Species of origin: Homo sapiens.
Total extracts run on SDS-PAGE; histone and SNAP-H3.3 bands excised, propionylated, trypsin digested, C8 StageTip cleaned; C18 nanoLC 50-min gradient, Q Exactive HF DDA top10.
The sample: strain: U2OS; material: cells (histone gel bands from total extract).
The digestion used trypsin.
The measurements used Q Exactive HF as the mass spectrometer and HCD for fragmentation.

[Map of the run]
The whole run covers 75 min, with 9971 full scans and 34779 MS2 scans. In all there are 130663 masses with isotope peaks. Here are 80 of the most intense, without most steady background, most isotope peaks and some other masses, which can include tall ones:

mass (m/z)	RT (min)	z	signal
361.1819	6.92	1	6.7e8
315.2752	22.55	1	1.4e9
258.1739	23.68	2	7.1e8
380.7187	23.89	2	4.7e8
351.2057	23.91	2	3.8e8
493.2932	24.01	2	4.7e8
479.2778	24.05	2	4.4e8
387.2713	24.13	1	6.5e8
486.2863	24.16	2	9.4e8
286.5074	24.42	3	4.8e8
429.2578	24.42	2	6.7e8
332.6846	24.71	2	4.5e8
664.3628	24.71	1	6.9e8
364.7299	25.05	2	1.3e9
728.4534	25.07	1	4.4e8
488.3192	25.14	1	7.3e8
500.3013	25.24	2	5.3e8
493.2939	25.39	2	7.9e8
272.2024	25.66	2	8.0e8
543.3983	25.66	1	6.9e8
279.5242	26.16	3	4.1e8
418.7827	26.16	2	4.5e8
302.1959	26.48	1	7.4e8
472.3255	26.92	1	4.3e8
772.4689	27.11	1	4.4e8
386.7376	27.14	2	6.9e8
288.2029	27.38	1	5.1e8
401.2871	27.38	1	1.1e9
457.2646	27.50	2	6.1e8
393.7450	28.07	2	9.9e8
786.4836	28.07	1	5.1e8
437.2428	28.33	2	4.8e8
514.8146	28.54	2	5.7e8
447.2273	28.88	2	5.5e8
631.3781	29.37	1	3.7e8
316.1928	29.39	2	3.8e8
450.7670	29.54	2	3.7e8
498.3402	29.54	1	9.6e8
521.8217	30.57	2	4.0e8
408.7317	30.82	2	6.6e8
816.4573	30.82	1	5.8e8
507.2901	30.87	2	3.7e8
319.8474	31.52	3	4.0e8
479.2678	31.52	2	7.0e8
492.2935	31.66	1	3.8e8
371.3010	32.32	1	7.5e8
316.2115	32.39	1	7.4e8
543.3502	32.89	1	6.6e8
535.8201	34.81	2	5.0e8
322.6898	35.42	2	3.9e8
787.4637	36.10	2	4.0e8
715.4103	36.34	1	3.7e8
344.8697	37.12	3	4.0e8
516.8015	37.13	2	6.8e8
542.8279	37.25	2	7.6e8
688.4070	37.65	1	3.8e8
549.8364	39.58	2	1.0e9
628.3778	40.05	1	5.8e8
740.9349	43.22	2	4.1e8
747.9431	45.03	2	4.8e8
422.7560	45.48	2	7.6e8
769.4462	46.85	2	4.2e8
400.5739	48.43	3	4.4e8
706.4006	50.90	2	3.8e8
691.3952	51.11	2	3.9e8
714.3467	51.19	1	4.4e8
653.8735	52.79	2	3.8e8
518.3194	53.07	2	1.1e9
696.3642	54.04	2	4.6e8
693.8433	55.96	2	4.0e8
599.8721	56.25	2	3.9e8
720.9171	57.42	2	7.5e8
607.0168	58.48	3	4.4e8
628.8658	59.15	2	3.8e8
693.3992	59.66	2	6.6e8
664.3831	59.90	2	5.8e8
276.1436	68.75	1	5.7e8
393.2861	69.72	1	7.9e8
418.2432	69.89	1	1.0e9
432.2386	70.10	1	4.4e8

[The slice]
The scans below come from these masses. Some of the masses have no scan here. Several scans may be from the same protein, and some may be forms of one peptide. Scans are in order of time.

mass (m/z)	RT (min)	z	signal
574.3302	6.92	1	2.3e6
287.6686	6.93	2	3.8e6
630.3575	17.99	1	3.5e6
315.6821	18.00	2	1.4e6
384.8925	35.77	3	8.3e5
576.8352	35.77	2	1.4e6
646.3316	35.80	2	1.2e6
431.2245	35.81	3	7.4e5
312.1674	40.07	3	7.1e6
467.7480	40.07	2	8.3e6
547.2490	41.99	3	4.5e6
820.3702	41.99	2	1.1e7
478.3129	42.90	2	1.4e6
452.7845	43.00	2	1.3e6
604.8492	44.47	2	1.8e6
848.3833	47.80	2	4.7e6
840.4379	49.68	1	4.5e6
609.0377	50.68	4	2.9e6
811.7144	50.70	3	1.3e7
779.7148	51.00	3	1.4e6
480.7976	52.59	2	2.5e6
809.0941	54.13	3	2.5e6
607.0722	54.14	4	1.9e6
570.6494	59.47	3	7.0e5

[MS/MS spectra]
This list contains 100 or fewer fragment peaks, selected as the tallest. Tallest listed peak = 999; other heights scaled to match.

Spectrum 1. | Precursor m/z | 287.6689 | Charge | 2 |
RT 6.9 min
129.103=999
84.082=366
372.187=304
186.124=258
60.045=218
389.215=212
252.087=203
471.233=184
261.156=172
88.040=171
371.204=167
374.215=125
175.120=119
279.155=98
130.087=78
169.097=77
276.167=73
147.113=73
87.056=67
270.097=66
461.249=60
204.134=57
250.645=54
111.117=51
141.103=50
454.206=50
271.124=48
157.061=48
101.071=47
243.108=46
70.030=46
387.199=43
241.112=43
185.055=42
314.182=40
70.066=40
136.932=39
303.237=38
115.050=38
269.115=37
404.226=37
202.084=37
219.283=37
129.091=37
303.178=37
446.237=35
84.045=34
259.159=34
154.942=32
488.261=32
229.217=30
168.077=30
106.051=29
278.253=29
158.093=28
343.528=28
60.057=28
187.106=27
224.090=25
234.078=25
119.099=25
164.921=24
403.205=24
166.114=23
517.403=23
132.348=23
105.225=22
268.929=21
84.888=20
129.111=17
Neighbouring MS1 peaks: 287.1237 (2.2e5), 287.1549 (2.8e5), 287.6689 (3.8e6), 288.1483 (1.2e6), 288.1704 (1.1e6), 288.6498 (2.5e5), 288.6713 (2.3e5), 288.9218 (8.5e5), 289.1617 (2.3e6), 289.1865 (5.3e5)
Ranked matches:
1. KGGAGGK	0.90
Explained peaks:
immonium K-NH3	84.082
y1-H2O	129.103
y1-NH3	130.087
y1	147.113
b2-NH3	169.097
b2	186.124
y2-NH3	187.106
y2	204.134
GGAG internal	243.108
y3	261.156
parent-NH3(2+)	279.155
b4	314.182
b5	371.204
y5-NH3	372.187
y5	389.215
y6	446.237

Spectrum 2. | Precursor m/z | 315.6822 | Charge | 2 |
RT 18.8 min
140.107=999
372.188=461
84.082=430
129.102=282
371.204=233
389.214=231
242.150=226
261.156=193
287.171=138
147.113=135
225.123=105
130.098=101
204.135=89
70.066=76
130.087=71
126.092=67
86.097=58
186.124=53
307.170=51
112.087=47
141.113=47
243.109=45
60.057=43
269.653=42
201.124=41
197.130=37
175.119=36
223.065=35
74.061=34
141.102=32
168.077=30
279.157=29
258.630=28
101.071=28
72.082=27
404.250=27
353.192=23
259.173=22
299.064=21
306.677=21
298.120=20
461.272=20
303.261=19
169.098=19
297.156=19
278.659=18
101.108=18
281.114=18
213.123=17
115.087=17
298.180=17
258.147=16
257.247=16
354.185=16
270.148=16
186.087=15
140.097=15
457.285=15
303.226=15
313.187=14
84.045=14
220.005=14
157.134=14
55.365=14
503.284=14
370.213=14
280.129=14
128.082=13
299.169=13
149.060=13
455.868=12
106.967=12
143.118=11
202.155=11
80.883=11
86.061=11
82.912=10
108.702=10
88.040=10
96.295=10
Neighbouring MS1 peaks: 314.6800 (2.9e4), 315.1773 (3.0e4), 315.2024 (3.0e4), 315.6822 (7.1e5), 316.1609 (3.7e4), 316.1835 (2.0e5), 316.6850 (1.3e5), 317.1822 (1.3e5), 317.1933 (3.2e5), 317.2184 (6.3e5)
Relative to scan 1, this peptide measures about 56.03 Da heavier. The peaks in common include that scan's y1, y2, y3 and y5. Moved by the same mass: that scan's b2 to 242.150, b4 to 370.213.
Ranked matches:
1. K(+56.03)GGAGGK	0.90
Explained peaks:
immonium K-NH3	84.082
immonium K	101.108
y1-H2O	129.102
y1-NH3	130.087
y1	147.113
a1	157.134
GGA internal	186.087
y2-H2O	186.124
y2	204.135
b2-NH3	225.123
b2	242.150
GGAG internal	243.109
y3	261.156
b3	299.169
parent-H2O(2+)	306.677
parent-NH3(2+)	307.170
b4	370.213
y5-NH3	372.188
y5	389.214

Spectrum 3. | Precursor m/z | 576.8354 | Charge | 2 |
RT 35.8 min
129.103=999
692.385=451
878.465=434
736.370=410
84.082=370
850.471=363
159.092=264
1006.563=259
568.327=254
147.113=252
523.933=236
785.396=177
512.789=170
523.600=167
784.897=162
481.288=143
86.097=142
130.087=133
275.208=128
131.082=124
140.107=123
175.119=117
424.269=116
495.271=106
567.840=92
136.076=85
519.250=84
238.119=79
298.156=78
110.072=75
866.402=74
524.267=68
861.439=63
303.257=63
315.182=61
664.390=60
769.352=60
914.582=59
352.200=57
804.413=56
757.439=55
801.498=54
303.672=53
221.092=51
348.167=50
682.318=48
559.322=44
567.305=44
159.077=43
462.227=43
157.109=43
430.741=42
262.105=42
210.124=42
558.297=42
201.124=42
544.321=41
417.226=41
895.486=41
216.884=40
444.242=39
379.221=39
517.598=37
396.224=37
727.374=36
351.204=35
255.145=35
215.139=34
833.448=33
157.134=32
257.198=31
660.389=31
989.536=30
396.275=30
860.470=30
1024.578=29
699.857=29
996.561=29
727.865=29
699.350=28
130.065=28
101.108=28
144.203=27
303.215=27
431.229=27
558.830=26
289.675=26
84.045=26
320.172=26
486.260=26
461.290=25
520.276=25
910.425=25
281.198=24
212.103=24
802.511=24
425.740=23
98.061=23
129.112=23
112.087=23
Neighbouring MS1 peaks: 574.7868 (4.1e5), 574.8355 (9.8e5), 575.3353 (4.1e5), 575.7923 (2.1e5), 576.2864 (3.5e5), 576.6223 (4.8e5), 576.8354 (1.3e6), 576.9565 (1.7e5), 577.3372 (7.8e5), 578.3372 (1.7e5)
Ranked matches:
1. RGPLGPNWKK	0.99
Explained peaks:
immonium K-NH3	84.082
immonium L/I	86.097
immonium K	101.108
immonium R-NH3	112.087
y1-H2O	129.103
a1	129.112
y1-NH3	130.087
y1	147.113
immonium W	159.092
y2-H2O	257.198
y2	275.208
b6(2+)	289.675
a4	396.275
b4	424.269
y3	461.290
b5	481.288
b9-NH3(2+)	495.271
parent-NH3(2+)	568.327
a7	664.390
b7	692.385
a8	850.471
b8-NH3	861.439
b8	878.465
b9-NH3	989.536
y9	996.561
b9	1006.563

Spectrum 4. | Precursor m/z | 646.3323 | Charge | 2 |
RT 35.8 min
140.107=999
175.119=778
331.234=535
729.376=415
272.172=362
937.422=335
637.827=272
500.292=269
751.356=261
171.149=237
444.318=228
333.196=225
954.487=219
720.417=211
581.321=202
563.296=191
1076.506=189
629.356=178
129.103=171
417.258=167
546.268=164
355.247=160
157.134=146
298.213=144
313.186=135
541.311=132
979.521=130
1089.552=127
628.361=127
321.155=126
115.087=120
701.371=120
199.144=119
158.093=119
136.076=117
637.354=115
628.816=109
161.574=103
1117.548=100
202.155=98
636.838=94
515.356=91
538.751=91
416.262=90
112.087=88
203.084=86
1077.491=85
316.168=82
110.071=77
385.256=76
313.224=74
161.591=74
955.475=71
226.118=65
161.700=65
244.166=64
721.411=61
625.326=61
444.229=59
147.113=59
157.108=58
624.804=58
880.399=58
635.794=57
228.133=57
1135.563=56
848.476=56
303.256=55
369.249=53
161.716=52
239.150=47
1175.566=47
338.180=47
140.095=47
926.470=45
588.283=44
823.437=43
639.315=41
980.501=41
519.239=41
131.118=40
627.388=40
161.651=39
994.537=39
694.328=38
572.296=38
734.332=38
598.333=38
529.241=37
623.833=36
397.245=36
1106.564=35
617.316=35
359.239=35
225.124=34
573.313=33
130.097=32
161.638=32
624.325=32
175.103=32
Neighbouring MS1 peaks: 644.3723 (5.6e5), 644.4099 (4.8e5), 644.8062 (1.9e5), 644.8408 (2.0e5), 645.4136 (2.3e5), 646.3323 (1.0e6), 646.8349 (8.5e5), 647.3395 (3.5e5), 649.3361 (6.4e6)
Ranked matches:
1. VVRGEGMPQYR	0.99
Explained peaks:
immonium R-NH3	112.087
immonium Y	136.076
y1-H2O	157.108
y1-NH3	158.093
a2	171.149
y1	175.119
b2	199.144
y2-NH3	321.155
y2	338.180
b3	355.247
y9-NH3(2+)	538.751
b5	541.311
y4-NH3	546.268
y4	563.296
y10-NH3(2+)	588.283
b6	598.333
parent-NH3(2+)	637.827
y5	694.328
b7	729.376
y6-NH3	734.332
y6	751.356
y7	880.399
y8	937.422
b9	954.487
y9-NH3	1076.506
a10	1089.552
b10	1117.548
y10-NH3	1175.566

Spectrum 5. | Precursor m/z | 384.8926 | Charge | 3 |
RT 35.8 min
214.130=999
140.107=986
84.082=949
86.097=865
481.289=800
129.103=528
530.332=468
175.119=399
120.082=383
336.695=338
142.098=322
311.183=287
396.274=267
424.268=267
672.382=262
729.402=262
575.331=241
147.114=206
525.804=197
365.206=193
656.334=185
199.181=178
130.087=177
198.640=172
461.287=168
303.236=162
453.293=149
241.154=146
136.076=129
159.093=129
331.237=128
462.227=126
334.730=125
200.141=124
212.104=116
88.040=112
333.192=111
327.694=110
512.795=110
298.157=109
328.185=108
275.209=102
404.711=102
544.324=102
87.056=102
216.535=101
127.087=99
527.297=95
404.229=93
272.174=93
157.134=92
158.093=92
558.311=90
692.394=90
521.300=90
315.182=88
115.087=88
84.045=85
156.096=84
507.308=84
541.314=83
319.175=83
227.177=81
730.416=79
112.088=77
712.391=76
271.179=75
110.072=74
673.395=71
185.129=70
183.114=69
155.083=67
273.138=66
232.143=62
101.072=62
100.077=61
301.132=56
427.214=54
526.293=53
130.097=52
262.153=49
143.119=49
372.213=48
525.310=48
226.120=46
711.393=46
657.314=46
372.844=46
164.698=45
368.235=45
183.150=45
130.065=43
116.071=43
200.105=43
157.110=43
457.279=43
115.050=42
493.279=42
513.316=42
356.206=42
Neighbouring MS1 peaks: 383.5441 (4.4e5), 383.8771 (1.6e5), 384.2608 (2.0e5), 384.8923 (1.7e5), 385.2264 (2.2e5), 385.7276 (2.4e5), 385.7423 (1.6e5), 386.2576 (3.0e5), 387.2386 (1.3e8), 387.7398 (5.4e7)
Same neutral mass as scan 3, at another charge and at about the same time. The peaks in common include scan 3's b4, b5, b7, y1, y2 and y3.
Ranked matches:
1. RGPLGPNWKK	0.99
Explained peaks:
immonium K-NH3	84.082
immonium L/I	86.097
immonium N	87.056
immonium R-NH3	112.088
y1-H2O	129.103
y1-NH3	130.087
y1	147.114
b3(2+)	156.096
immonium W	159.093
b2	214.130
b5-H2O(2+)	232.143
y2	275.209
b3	311.183
y5-NH3(2+)	328.185
y5(2+)	336.695
y6(2+)	365.206
a4	396.274
b4	424.268
a5	453.293
y3	461.287
b5	481.289
y4-NH3	558.311
y4	575.331
y5	672.382
b7	692.394
y6	729.402

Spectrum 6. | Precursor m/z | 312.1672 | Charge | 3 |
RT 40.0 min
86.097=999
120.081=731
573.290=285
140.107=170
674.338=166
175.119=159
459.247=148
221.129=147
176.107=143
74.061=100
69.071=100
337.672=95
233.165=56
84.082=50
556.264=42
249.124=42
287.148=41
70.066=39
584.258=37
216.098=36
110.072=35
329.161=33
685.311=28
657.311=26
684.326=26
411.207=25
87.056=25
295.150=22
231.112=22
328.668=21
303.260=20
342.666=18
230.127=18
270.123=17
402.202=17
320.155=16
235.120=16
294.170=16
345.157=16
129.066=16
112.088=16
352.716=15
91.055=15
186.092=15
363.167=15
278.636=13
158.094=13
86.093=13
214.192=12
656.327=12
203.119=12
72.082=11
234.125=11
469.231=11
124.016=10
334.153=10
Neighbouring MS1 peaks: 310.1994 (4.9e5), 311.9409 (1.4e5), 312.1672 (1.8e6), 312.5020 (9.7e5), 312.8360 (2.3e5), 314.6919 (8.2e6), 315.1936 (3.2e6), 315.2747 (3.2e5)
Ranked matches:
1. IFTNFHR	0.85
2. LFTNFHR	0.15
I/L variants: identical fragment masses.
Explained peaks, taking the likeliest candidate:
immonium T	74.061
immonium L/I	86.097
immonium N	87.056
immonium H	110.072
immonium R-NH3	112.088
immonium F	120.081
y1-NH3	158.094
y1	175.119
TN internal	216.098
FT-CO internal	221.129
y3(2+)	230.127
FT-H2O internal	231.112
a2	233.165
FT internal	249.124
y4-NH3(2+)	278.636
y4(2+)	287.148
y2-H2O	294.170
y2-NH3	295.150
y5-H2O(2+)	328.668
y5-NH3(2+)	329.161
y5(2+)	337.672
FTN-H2O internal	345.157
FTN internal	363.167
y6-H2O(2+)	402.202
y6(2+)	411.207
y3	459.247
y4-NH3	556.264
y4	573.290
y5-H2O	656.327
y5-NH3	657.311
y5	674.338

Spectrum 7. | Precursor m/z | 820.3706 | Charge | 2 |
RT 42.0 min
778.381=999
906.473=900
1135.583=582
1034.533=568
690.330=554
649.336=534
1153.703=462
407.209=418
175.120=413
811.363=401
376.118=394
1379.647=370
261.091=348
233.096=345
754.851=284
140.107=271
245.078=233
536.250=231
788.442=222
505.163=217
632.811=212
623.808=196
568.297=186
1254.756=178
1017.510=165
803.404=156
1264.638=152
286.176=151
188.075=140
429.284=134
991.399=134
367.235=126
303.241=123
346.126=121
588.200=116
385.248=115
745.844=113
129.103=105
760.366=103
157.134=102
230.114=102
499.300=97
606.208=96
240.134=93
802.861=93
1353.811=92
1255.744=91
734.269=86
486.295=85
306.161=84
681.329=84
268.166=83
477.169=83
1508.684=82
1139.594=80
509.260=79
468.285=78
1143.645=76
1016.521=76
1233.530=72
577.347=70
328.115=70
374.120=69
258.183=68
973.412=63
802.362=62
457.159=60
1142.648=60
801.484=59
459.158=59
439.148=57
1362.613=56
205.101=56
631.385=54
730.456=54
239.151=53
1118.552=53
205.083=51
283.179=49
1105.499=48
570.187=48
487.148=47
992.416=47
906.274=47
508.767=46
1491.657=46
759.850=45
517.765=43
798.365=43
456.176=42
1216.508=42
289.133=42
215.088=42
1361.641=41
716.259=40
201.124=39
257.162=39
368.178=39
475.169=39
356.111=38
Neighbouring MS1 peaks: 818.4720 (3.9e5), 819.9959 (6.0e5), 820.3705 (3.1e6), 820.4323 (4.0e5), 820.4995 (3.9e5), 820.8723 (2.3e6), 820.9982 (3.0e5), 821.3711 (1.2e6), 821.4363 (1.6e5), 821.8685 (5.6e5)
Ranked matches:
1. MEDETQKELETMR	0.99
Explained peaks:
y1	175.120
TQ internal	230.114
a2	233.096
ED internal	245.078
QK internal	257.162
b2	261.091
y2-NH3	289.133
y2	306.161
DET-H2O internal	328.115
DET internal	346.126
EDE-H2O internal	356.111
EDE internal	374.120
b3	376.118
y3	407.209
EDET internal	475.169
a4	477.169
b4-H2O	487.148
b4	505.163
y8-H2O(2+)	508.767
y8-NH3(2+)	509.260
y8(2+)	517.765
y4	536.250
y9(2+)	568.297
b5-H2O	588.200
b5	606.208
y10-H2O(2+)	623.808
y10(2+)	632.811
y5	649.336
y11-H2O(2+)	681.329
y11(2+)	690.330
b6-H2O	716.259
b6	734.269
y12-H2O(2+)	745.844
y12(2+)	754.851
y6-H2O	760.366
y6	778.381
parent-H2O(2+)	811.363
y7	906.473
b8	991.399
y8-H2O	1016.521
y8-NH3	1017.510
y8	1034.533
y9-NH3	1118.552
y9	1135.583
b10-NH3	1216.508
b10	1233.530
y10	1264.638
y11-H2O	1361.641
y11-NH3	1362.613
y11	1379.647
y12-NH3	1491.657
y12	1508.684

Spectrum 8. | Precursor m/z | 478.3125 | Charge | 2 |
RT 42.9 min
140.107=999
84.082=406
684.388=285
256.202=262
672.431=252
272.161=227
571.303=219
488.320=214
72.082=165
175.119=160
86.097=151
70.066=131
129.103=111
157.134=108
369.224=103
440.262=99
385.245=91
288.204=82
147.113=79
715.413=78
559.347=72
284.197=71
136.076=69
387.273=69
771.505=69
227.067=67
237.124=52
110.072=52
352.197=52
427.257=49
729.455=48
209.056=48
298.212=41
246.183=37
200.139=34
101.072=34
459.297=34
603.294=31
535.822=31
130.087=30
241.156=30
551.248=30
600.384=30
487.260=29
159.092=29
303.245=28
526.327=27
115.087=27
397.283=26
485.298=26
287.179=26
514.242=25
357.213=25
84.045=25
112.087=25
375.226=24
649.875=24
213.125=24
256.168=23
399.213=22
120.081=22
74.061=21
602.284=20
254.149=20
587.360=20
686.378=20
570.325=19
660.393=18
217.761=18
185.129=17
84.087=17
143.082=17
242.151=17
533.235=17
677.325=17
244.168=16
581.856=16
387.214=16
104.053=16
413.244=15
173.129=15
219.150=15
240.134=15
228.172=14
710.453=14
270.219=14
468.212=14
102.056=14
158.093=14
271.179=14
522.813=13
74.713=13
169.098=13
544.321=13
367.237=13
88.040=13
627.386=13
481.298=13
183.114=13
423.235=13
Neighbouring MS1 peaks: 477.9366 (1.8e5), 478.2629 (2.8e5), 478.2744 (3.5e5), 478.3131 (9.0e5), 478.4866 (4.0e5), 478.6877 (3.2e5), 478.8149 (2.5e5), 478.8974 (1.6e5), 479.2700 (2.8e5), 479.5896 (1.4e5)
Ranked matches:
1. K(+56.03)VIK(+56.03)EVK	0.75
2. anything else	0.25
Explained peaks:
immonium V	72.082
immonium E-H2O	84.045
immonium K-NH3	84.082
immonium L/I	86.097
immonium E	102.056
y1-H2O	129.103
y1-NH3	130.087
y1	147.113
a1	157.134
y2-H2O	228.172
y2	246.183
a2	256.202
b2	284.197
y3-H2O	357.213
y3	375.226
b3	397.283
K(+56.03)EV internal	413.244
IK(+56.03)E internal	427.257
VIK(+56.03)E internal	526.327
y4	559.347
y5	672.431
b5	710.453
y6	771.505

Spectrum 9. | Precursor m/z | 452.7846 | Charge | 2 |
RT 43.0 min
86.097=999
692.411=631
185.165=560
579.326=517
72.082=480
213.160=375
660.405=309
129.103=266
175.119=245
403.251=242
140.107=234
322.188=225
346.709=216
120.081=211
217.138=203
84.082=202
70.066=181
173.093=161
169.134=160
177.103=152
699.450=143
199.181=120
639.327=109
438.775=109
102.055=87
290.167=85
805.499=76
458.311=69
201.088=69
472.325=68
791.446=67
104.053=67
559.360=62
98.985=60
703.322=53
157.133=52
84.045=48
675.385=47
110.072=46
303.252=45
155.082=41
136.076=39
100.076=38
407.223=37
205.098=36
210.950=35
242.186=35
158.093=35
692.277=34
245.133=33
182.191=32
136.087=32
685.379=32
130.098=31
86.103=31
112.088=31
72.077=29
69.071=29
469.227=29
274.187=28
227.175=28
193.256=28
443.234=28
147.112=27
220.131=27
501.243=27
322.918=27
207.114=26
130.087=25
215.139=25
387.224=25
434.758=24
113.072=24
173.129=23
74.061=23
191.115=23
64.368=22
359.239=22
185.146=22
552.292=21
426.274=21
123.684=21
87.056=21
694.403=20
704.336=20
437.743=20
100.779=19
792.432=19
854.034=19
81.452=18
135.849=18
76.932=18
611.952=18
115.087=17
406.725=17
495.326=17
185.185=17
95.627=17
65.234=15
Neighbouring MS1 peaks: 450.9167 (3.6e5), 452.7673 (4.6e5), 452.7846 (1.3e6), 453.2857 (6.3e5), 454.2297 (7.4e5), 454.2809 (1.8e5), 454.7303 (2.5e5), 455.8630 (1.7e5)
Ranked matches:
1. VLIKEFR	0.80
2. anything else	0.20
Explained peaks:
immonium V	72.082
immonium E-H2O	84.045
immonium K-NH3	84.082
immonium L/I	86.097
immonium E	102.055
immonium R-NH3	112.088
immonium F	120.081
y1-NH3	158.093
y1	175.119
a2	185.165
LI-CO internal	199.181
b2	213.160
LI internal	227.175
IK internal	242.186
y4(2+)	290.167
y2	322.188
y5(2+)	346.709
y6(2+)	403.251
y4	579.326
y5-NH3	675.385
y5	692.411
y6	805.499

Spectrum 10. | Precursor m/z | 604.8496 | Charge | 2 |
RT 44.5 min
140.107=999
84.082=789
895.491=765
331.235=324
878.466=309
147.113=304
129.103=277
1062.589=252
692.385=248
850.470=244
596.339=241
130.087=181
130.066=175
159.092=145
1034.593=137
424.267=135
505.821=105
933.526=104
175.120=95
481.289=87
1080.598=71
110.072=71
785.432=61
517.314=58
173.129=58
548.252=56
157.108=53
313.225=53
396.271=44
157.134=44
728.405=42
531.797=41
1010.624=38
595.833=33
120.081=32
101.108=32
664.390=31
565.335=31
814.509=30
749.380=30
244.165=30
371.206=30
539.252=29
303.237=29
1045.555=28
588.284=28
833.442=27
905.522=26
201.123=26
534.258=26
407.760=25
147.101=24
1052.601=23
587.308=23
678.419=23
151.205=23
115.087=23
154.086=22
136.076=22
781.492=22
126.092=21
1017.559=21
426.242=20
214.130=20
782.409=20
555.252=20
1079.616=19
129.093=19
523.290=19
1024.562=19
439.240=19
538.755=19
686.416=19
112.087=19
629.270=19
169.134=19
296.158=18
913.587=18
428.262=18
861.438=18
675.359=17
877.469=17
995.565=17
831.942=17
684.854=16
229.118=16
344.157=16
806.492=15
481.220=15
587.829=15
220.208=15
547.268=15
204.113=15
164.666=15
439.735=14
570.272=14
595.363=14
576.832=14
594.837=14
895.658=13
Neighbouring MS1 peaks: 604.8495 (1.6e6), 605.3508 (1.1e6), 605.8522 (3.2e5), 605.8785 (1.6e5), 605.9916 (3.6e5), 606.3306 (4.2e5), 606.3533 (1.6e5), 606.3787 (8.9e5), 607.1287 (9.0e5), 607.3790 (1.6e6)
Against scan 3, the neutral mass is about 56.03 Da heavier. The peaks in common include scan 3's b4, b5, b7, b8 and y1. Moved by the same mass: that scan's b9 to 1062.589, y2 to 331.235, y3 to 517.314.
Ranked matches:
1. RGPLGPNWK(+56.03)K	0.90
Explained peaks:
immonium K-NH3	84.082
immonium K	101.108
immonium R-NH3	112.087
y1-H2O	129.103
y1-NH3	130.087
y1	147.113
immonium W	159.092
b2	214.130
y2-H2O	313.225
y2	331.235
a4	396.271
b4	424.267
b8(2+)	439.735
b5	481.289
y3	517.314
b9(2+)	531.797
parent-NH3(2+)	596.339
a7	664.390
b7-NH3	675.359
b7	692.385
y5	728.405
y6	785.432
a8	850.470
b8-NH3	861.438
b8	878.466
y8	995.565
a9	1034.593
b9-NH3	1045.555
b9	1062.589

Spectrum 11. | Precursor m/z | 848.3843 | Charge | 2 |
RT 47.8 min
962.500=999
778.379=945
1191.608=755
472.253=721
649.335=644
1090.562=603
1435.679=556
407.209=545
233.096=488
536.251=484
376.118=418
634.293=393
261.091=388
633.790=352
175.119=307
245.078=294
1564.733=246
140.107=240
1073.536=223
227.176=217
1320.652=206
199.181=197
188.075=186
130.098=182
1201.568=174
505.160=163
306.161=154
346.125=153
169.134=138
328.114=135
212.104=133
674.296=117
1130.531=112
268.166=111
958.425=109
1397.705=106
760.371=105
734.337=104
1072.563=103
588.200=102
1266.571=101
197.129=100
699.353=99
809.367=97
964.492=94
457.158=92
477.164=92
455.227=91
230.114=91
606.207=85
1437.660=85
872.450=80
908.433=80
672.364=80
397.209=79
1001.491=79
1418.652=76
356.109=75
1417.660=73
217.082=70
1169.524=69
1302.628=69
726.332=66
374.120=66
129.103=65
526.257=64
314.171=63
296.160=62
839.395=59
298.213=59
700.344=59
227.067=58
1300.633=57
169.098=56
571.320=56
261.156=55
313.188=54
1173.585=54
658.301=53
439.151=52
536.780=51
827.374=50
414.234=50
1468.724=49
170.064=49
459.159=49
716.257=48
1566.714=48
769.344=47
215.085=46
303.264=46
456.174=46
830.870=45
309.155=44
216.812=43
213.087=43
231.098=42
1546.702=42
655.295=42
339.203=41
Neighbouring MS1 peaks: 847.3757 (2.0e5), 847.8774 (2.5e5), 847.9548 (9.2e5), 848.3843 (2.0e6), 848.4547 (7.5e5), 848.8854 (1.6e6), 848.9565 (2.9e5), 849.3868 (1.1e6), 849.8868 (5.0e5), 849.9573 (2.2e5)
Compared with scan 7, the neutral mass is about 56.03 Da heavier. The peaks in common include scan 7's b4, b5, y1, y2, y3, y4, y5 and y6. Shifted by that mass: scan 7's y7 to 962.500, y8 to 1090.562, y9 to 1191.608, y10 to 1320.652, y11 to 1435.679.
Ranked matches:
1. MEDETQK(+56.03)ELETMR	0.90
Explained peaks:
y1	175.119
TQ-H2O internal	212.104
ET-H2O internal	213.087
ED-CO internal	217.082
ED-H2O internal	227.067
TQ internal	230.114
ET internal	231.098
a2	233.096
ED internal	245.078
b2	261.091
K(+56.03)E-H2O internal	296.160
y2	306.161
QK(+56.03) internal	313.188
K(+56.03)E internal	314.171
DET-H2O internal	328.114
DET internal	346.125
EDE-H2O internal	356.109
EDE internal	374.120
b3	376.118
y3	407.209
TQK(+56.03) internal	414.234
a4	477.164
b4	505.160
y4	536.251
y8-H2O(2+)	536.780
b5-H2O	588.200
b5	606.207
y5	649.335
b6-H2O	716.257
y6-H2O	760.371
y6	778.379
y7	962.500
y8-NH3	1073.536
y8	1090.562
y9	1191.608
y10	1320.652
y11-H2O	1417.660
y11-NH3	1418.652
y11	1435.679
y12-H2O	1546.702
y12	1564.733

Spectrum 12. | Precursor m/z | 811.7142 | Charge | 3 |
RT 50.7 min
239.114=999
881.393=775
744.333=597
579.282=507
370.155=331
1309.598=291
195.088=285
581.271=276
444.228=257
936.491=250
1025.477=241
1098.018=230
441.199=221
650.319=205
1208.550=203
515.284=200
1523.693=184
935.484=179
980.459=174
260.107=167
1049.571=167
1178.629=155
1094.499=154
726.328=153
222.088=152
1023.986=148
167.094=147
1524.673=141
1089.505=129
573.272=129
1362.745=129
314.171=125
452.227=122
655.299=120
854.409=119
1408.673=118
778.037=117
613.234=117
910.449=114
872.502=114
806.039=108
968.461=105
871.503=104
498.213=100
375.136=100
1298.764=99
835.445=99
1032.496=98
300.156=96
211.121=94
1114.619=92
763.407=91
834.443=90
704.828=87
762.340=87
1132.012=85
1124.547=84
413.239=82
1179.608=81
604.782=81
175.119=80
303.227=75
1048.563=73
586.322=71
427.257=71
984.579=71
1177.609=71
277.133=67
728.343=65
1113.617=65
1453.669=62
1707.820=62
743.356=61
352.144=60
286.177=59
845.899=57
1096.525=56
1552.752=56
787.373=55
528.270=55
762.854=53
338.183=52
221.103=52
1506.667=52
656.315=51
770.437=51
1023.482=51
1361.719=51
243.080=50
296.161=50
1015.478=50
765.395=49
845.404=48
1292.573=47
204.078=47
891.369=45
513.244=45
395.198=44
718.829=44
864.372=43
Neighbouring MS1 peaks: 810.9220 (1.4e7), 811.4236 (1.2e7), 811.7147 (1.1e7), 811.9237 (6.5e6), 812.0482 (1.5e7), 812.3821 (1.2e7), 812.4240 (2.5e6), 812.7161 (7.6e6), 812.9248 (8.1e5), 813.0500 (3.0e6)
Ranked matches:
1. THMQDLK(+56.03)DVTNNVHYENYR	0.90
Explained peaks:
y1	175.119
a2	211.121
b2-H2O	221.103
b2	239.114
MQ internal	260.107
K(+56.03)D internal	300.156
y2	338.183
b3-H2O	352.144
b3	370.155
MQD internal	375.136
DLK(+56.03) internal	413.239
y6(2+)	441.199
y3	452.227
b4	498.213
b8(2+)	513.244
DLK(+56.03)D internal	528.270
y4	581.271
y9(2+)	604.782
b5	613.234
y10(2+)	655.299
y11(2+)	704.828
b12-NH3(2+)	718.829
b6	726.328
y5	744.333
y12(2+)	762.340
y18(3+)	778.037
parent-NH3(3+)	806.039
b14(2+)	845.404
y13-NH3(2+)	845.899
y13(2+)	854.409
y6-NH3	864.372
y6	881.393
b7	910.449
y15(2+)	968.461
y7	980.459
y16-H2O(2+)	1023.482
y16-NH3(2+)	1023.986
b8	1025.477
y16(2+)	1032.496
y17-NH3(2+)	1089.505
y8	1094.499
y17(2+)	1098.018
b9	1124.547
y9	1208.550
y10-NH3	1292.573
y10	1309.598
y11	1408.673
b12	1453.669
y12-NH3	1506.667
y12	1523.693
b13	1552.752
y13	1707.820

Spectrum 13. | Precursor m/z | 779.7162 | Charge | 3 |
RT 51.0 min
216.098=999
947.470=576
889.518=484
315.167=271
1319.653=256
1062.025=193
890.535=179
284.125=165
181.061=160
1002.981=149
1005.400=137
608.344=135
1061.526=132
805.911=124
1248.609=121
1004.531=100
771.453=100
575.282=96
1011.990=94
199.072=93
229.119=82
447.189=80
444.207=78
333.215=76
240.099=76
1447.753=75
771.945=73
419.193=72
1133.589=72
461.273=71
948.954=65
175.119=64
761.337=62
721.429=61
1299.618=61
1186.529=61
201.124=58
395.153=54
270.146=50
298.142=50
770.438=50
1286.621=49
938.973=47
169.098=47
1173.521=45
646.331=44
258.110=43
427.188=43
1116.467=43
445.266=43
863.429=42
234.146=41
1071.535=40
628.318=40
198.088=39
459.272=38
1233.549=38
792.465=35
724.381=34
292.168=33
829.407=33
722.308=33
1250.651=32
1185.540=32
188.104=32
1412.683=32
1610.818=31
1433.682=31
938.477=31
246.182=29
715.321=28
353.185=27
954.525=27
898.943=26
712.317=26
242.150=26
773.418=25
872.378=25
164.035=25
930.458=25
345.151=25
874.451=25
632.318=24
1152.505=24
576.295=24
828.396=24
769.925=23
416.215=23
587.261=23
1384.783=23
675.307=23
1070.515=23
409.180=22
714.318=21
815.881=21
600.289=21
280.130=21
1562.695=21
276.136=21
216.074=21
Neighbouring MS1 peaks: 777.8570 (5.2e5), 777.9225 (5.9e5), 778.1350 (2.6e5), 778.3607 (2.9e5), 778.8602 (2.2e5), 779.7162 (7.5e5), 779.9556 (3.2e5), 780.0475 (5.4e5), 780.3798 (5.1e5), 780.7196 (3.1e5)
Ranked matches:
1. SQVEPADYKADEDPALFQSVK	0.99
Explained peaks:
PA internal	169.098
a2	188.104
b2-H2O	198.088
b2-NH3	199.072
VE-CO internal	201.124
b2	216.098
VE internal	229.119
y2	246.182
FQ internal	276.136
PAD internal	284.125
YK internal	292.168
b3-NH3	298.142
b3	315.167
y3	333.215
a4	416.215
b4-NH3	427.188
b4	444.207
y8(2+)	445.266
PADY internal	447.189
y4	461.273
PADYK internal	575.282
y5	608.344
y6	721.429
y13(2+)	724.381
y7	792.465
y14(2+)	805.911
y15(2+)	863.429
b8-H2O	872.378
y8	889.518
y16(2+)	898.943
y17(2+)	947.470
b18(2+)	1002.981
y18(2+)	1011.990
y19(2+)	1061.526
y19(2+) 13C	1062.025
y10	1133.589
b11-H2O	1186.529
y11	1248.609
y12	1319.653
y13	1447.753
y14	1610.818

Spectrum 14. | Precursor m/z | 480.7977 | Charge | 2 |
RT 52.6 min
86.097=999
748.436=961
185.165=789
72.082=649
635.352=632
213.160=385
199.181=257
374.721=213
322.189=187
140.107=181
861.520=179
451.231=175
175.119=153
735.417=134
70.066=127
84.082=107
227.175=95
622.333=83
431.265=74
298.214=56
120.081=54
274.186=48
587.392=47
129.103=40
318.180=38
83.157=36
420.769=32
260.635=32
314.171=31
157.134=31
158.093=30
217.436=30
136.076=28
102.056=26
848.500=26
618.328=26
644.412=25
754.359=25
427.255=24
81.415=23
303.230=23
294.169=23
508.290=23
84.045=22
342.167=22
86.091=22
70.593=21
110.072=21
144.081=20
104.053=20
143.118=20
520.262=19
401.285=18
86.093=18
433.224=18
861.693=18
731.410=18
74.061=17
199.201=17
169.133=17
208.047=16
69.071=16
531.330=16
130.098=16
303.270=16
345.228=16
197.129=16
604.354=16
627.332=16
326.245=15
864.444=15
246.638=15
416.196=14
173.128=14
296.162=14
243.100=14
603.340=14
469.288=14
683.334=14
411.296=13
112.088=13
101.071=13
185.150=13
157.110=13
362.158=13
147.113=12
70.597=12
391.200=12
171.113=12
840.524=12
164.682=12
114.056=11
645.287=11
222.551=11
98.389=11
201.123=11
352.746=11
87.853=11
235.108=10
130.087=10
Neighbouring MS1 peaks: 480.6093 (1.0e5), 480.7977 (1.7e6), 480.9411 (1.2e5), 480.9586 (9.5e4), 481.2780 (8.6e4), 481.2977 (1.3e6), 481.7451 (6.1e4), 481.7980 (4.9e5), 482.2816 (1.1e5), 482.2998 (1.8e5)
Ranked matches:
1. VLIK(+56.03)EFR	0.90
Explained peaks:
immonium V	72.082
immonium E-H2O	84.045
immonium L/I	86.097
immonium E	102.056
immonium R-NH3	112.088
immonium F	120.081
y1-H2O	157.110
y1-NH3	158.093
y1	175.119
a2	185.165
LI-CO internal	199.181
b2	213.160
LI internal	227.175
K(+56.03)E-H2O internal	296.162
IK(+56.03) internal	298.214
K(+56.03)E internal	314.171
y4(2+)	318.180
y2	322.189
b3	326.245
y5(2+)	374.721
LIK(+56.03) internal	411.296
IK(+56.03)E internal	427.255
y6(2+)	431.265
y3-H2O	433.224
y3	451.231
y4-NH3	618.328
y4	635.352
y5-NH3	731.410
y5	748.436
y6	861.520

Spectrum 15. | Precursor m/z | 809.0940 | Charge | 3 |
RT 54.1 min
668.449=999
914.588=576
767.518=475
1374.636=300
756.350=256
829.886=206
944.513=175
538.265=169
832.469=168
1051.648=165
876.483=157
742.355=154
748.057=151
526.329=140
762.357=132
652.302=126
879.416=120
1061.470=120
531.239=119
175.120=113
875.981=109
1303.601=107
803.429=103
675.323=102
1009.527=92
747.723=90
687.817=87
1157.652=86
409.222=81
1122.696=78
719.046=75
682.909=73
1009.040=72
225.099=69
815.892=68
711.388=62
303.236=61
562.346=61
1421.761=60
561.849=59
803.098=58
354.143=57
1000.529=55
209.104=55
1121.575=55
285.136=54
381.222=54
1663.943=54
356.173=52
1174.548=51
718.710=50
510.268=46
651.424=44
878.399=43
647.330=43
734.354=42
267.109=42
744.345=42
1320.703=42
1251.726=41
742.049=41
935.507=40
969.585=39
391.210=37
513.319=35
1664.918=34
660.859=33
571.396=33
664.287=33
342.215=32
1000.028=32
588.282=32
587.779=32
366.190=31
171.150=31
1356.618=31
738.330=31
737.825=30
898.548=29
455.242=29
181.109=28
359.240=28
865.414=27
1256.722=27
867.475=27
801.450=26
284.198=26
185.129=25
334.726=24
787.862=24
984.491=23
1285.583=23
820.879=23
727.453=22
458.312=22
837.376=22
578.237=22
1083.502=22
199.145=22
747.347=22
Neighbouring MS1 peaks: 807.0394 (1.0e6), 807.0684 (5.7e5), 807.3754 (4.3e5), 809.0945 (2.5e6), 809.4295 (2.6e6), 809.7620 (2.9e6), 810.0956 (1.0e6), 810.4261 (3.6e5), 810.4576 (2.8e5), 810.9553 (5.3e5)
Ranked matches:
1. AISHEHSPSDLEAHFVPLVK(+56.03)R	0.90
Explained peaks:
y1	175.120
AH-CO internal	181.109
b2	185.129
AH internal	209.104
SH internal	225.099
HE internal	267.109
VK(+56.03) internal	284.198
HF internal	285.136
y5(2+)	334.726
y2-NH3	342.215
SHE internal	354.143
AHF internal	356.173
y2	359.240
b4-H2O	391.210
b4	409.222
AHFV internal	455.242
y3	458.312
a5	510.268
y8(2+)	526.329
b10(2+)	531.239
b5	538.265
y9(2+)	561.849
y9(2+) 13C	562.346
y4	571.396
b11(2+)	587.779
b11(2+) 13C	588.282
a6	647.330
y5-NH3	651.424
b12(2+)	652.302
y5	668.449
b6	675.323
y11(2+)	682.909
b13(2+)	687.817
y18(3+)	718.710
y18(3+) 13C	719.046
b7-H2O	744.345
b14-H2O(2+)	747.347
y19(3+)	747.723
y19(3+) 13C	748.057
b14(2+)	756.350
b7	762.357
y6	767.518
parent-H2O(3+)	803.098
parent-NH3(3+)	803.429
b15-H2O(2+)	820.879
b15(2+)	829.886
y14(2+)	832.469
y15-NH3(2+)	867.475
y15(2+)	875.981
y15(2+) 13C	876.483
b16(2+)	879.416
y7	914.588
y16-H2O(2+)	935.507
y16(2+)	944.513
b18(2+)	984.491
y17-H2O(2+)	1000.028
y17-NH3(2+)	1000.529
y17(2+)	1009.040
y8	1051.648
b10	1061.470
y9	1122.696
b11	1174.548
y10	1251.726
b12-H2O	1285.583
b12	1303.601
b13-H2O	1356.618
b13	1374.636
y14	1663.943

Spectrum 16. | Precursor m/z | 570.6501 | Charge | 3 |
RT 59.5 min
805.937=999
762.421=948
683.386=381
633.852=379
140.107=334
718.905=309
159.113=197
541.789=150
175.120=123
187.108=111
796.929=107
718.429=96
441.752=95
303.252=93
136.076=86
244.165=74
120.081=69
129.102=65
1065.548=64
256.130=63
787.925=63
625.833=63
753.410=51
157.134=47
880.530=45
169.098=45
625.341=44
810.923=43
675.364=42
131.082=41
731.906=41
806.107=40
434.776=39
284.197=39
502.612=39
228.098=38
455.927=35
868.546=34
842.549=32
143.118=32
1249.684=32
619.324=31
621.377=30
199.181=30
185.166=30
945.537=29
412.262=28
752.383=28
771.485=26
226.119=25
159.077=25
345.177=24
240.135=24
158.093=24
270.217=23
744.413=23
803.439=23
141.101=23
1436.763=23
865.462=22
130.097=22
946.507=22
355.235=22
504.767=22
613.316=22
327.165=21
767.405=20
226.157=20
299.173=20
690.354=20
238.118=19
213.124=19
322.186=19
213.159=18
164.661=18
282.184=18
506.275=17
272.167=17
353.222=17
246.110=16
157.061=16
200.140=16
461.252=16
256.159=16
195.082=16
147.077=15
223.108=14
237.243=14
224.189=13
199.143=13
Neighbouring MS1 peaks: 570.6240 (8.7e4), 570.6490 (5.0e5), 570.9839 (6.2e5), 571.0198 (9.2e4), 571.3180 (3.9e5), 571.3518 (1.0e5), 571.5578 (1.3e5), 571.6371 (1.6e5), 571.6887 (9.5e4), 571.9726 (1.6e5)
Ranked matches:
1. VSSAVK(+56.03)AELRQYFR	0.90
Explained peaks:
immonium F	120.081
SA-CO internal	131.082
immonium Y	136.076
y1-NH3	158.093
SA internal	159.077
a2	159.113
b2-H2O	169.098
y1	175.120
b2	187.108
SSA-H2O internal	228.098
SSA internal	246.110
b3-H2O	256.130
VK(+56.03) internal	284.197
y2	322.186
b4-H2O	327.165
b4	345.177
AVK(+56.03) internal	355.235
y6(2+)	441.752
y7(2+)	506.275
y8(2+)	541.789
y4	613.316
y9-NH3(2+)	625.341
y9(2+)	633.852
y10(2+)	683.386
y11(2+)	718.905
y5-NH3	752.383
y12-H2O(2+)	753.410
y12(2+)	762.421
y13-H2O(2+)	796.929
y13(2+)	805.937
y6-NH3	865.462
y8-NH3	1065.548

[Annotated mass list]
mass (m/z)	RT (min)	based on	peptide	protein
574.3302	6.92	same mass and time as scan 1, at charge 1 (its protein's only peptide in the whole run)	KGGAGGK	PDCD4 (rests on one peptide)
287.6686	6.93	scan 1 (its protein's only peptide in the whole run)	KGGAGGK	PDCD4 (rests on one peptide)
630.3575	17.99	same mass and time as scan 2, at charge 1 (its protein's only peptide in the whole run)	K(+56.03)GGAGGK	PDCD4 (rests on one peptide)
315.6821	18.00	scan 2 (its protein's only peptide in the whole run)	K(+56.03)GGAGGK	PDCD4 (rests on one peptide)
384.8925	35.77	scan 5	RGPLGPNWKK	PITPNB
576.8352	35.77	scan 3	RGPLGPNWKK	PITPNB
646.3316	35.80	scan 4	VVRGEGMPQYR	DNAJA2
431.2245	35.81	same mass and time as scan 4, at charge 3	VVRGEGMPQYR	DNAJA2
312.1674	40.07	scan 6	IFTNFHR	PITPNB (or a close relative)
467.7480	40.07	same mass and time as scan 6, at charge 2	IFTNFHR	PITPNB (or a close relative)
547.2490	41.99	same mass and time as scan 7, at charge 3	MEDETQKELETMR	PITPNB
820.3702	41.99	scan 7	MEDETQKELETMR	PITPNB
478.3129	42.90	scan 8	K(+56.03)VIK(+56.03)EVK (uncertain)	DNAJA2, if the peptide is right
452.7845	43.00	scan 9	VLIKEFR (uncertain)	PITPNB, if the peptide is right
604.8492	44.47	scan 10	RGPLGPNWK(+56.03)K	PITPNB
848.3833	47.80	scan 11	MEDETQK(+56.03)ELETMR	PITPNB
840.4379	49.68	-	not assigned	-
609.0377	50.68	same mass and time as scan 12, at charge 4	THMQDLK(+56.03)DVTNNVHYENYR	SEPTIN7
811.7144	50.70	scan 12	THMQDLK(+56.03)DVTNNVHYENYR	SEPTIN7
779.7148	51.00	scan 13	SQVEPADYKADEDPALFQSVK	PITPNB
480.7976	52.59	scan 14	VLIK(+56.03)EFR	PITPNB
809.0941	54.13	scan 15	AISHEHSPSDLEAHFVPLVK(+56.03)R	PPP2R1A
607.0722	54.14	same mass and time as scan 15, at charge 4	AISHEHSPSDLEAHFVPLVK(+56.03)R	PPP2R1A
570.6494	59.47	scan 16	VSSAVK(+56.03)AELRQYFR	PPP2R1A

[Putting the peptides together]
- Scans 3, 5, 6, 7, 10, 11, 13 and 14: 5 peptides of Phosphatidylinositol transfer protein beta isoform (PITPNB, P48739). These scans cover residues 2-8, 147-167, 170-179, 220-226 and 246-258 of its 271 residues. 1 of the peptides could also come from a close relative. Scan 9 may belong here too.
- Scans 15 and 16: 2 peptides of Serine/threonine-protein phosphatase 2A 65 kDa regulatory subunit A alpha isoform (PPP2R1A, P30153). These scans cover residues 114-134 and 158-171 of its 589 residues.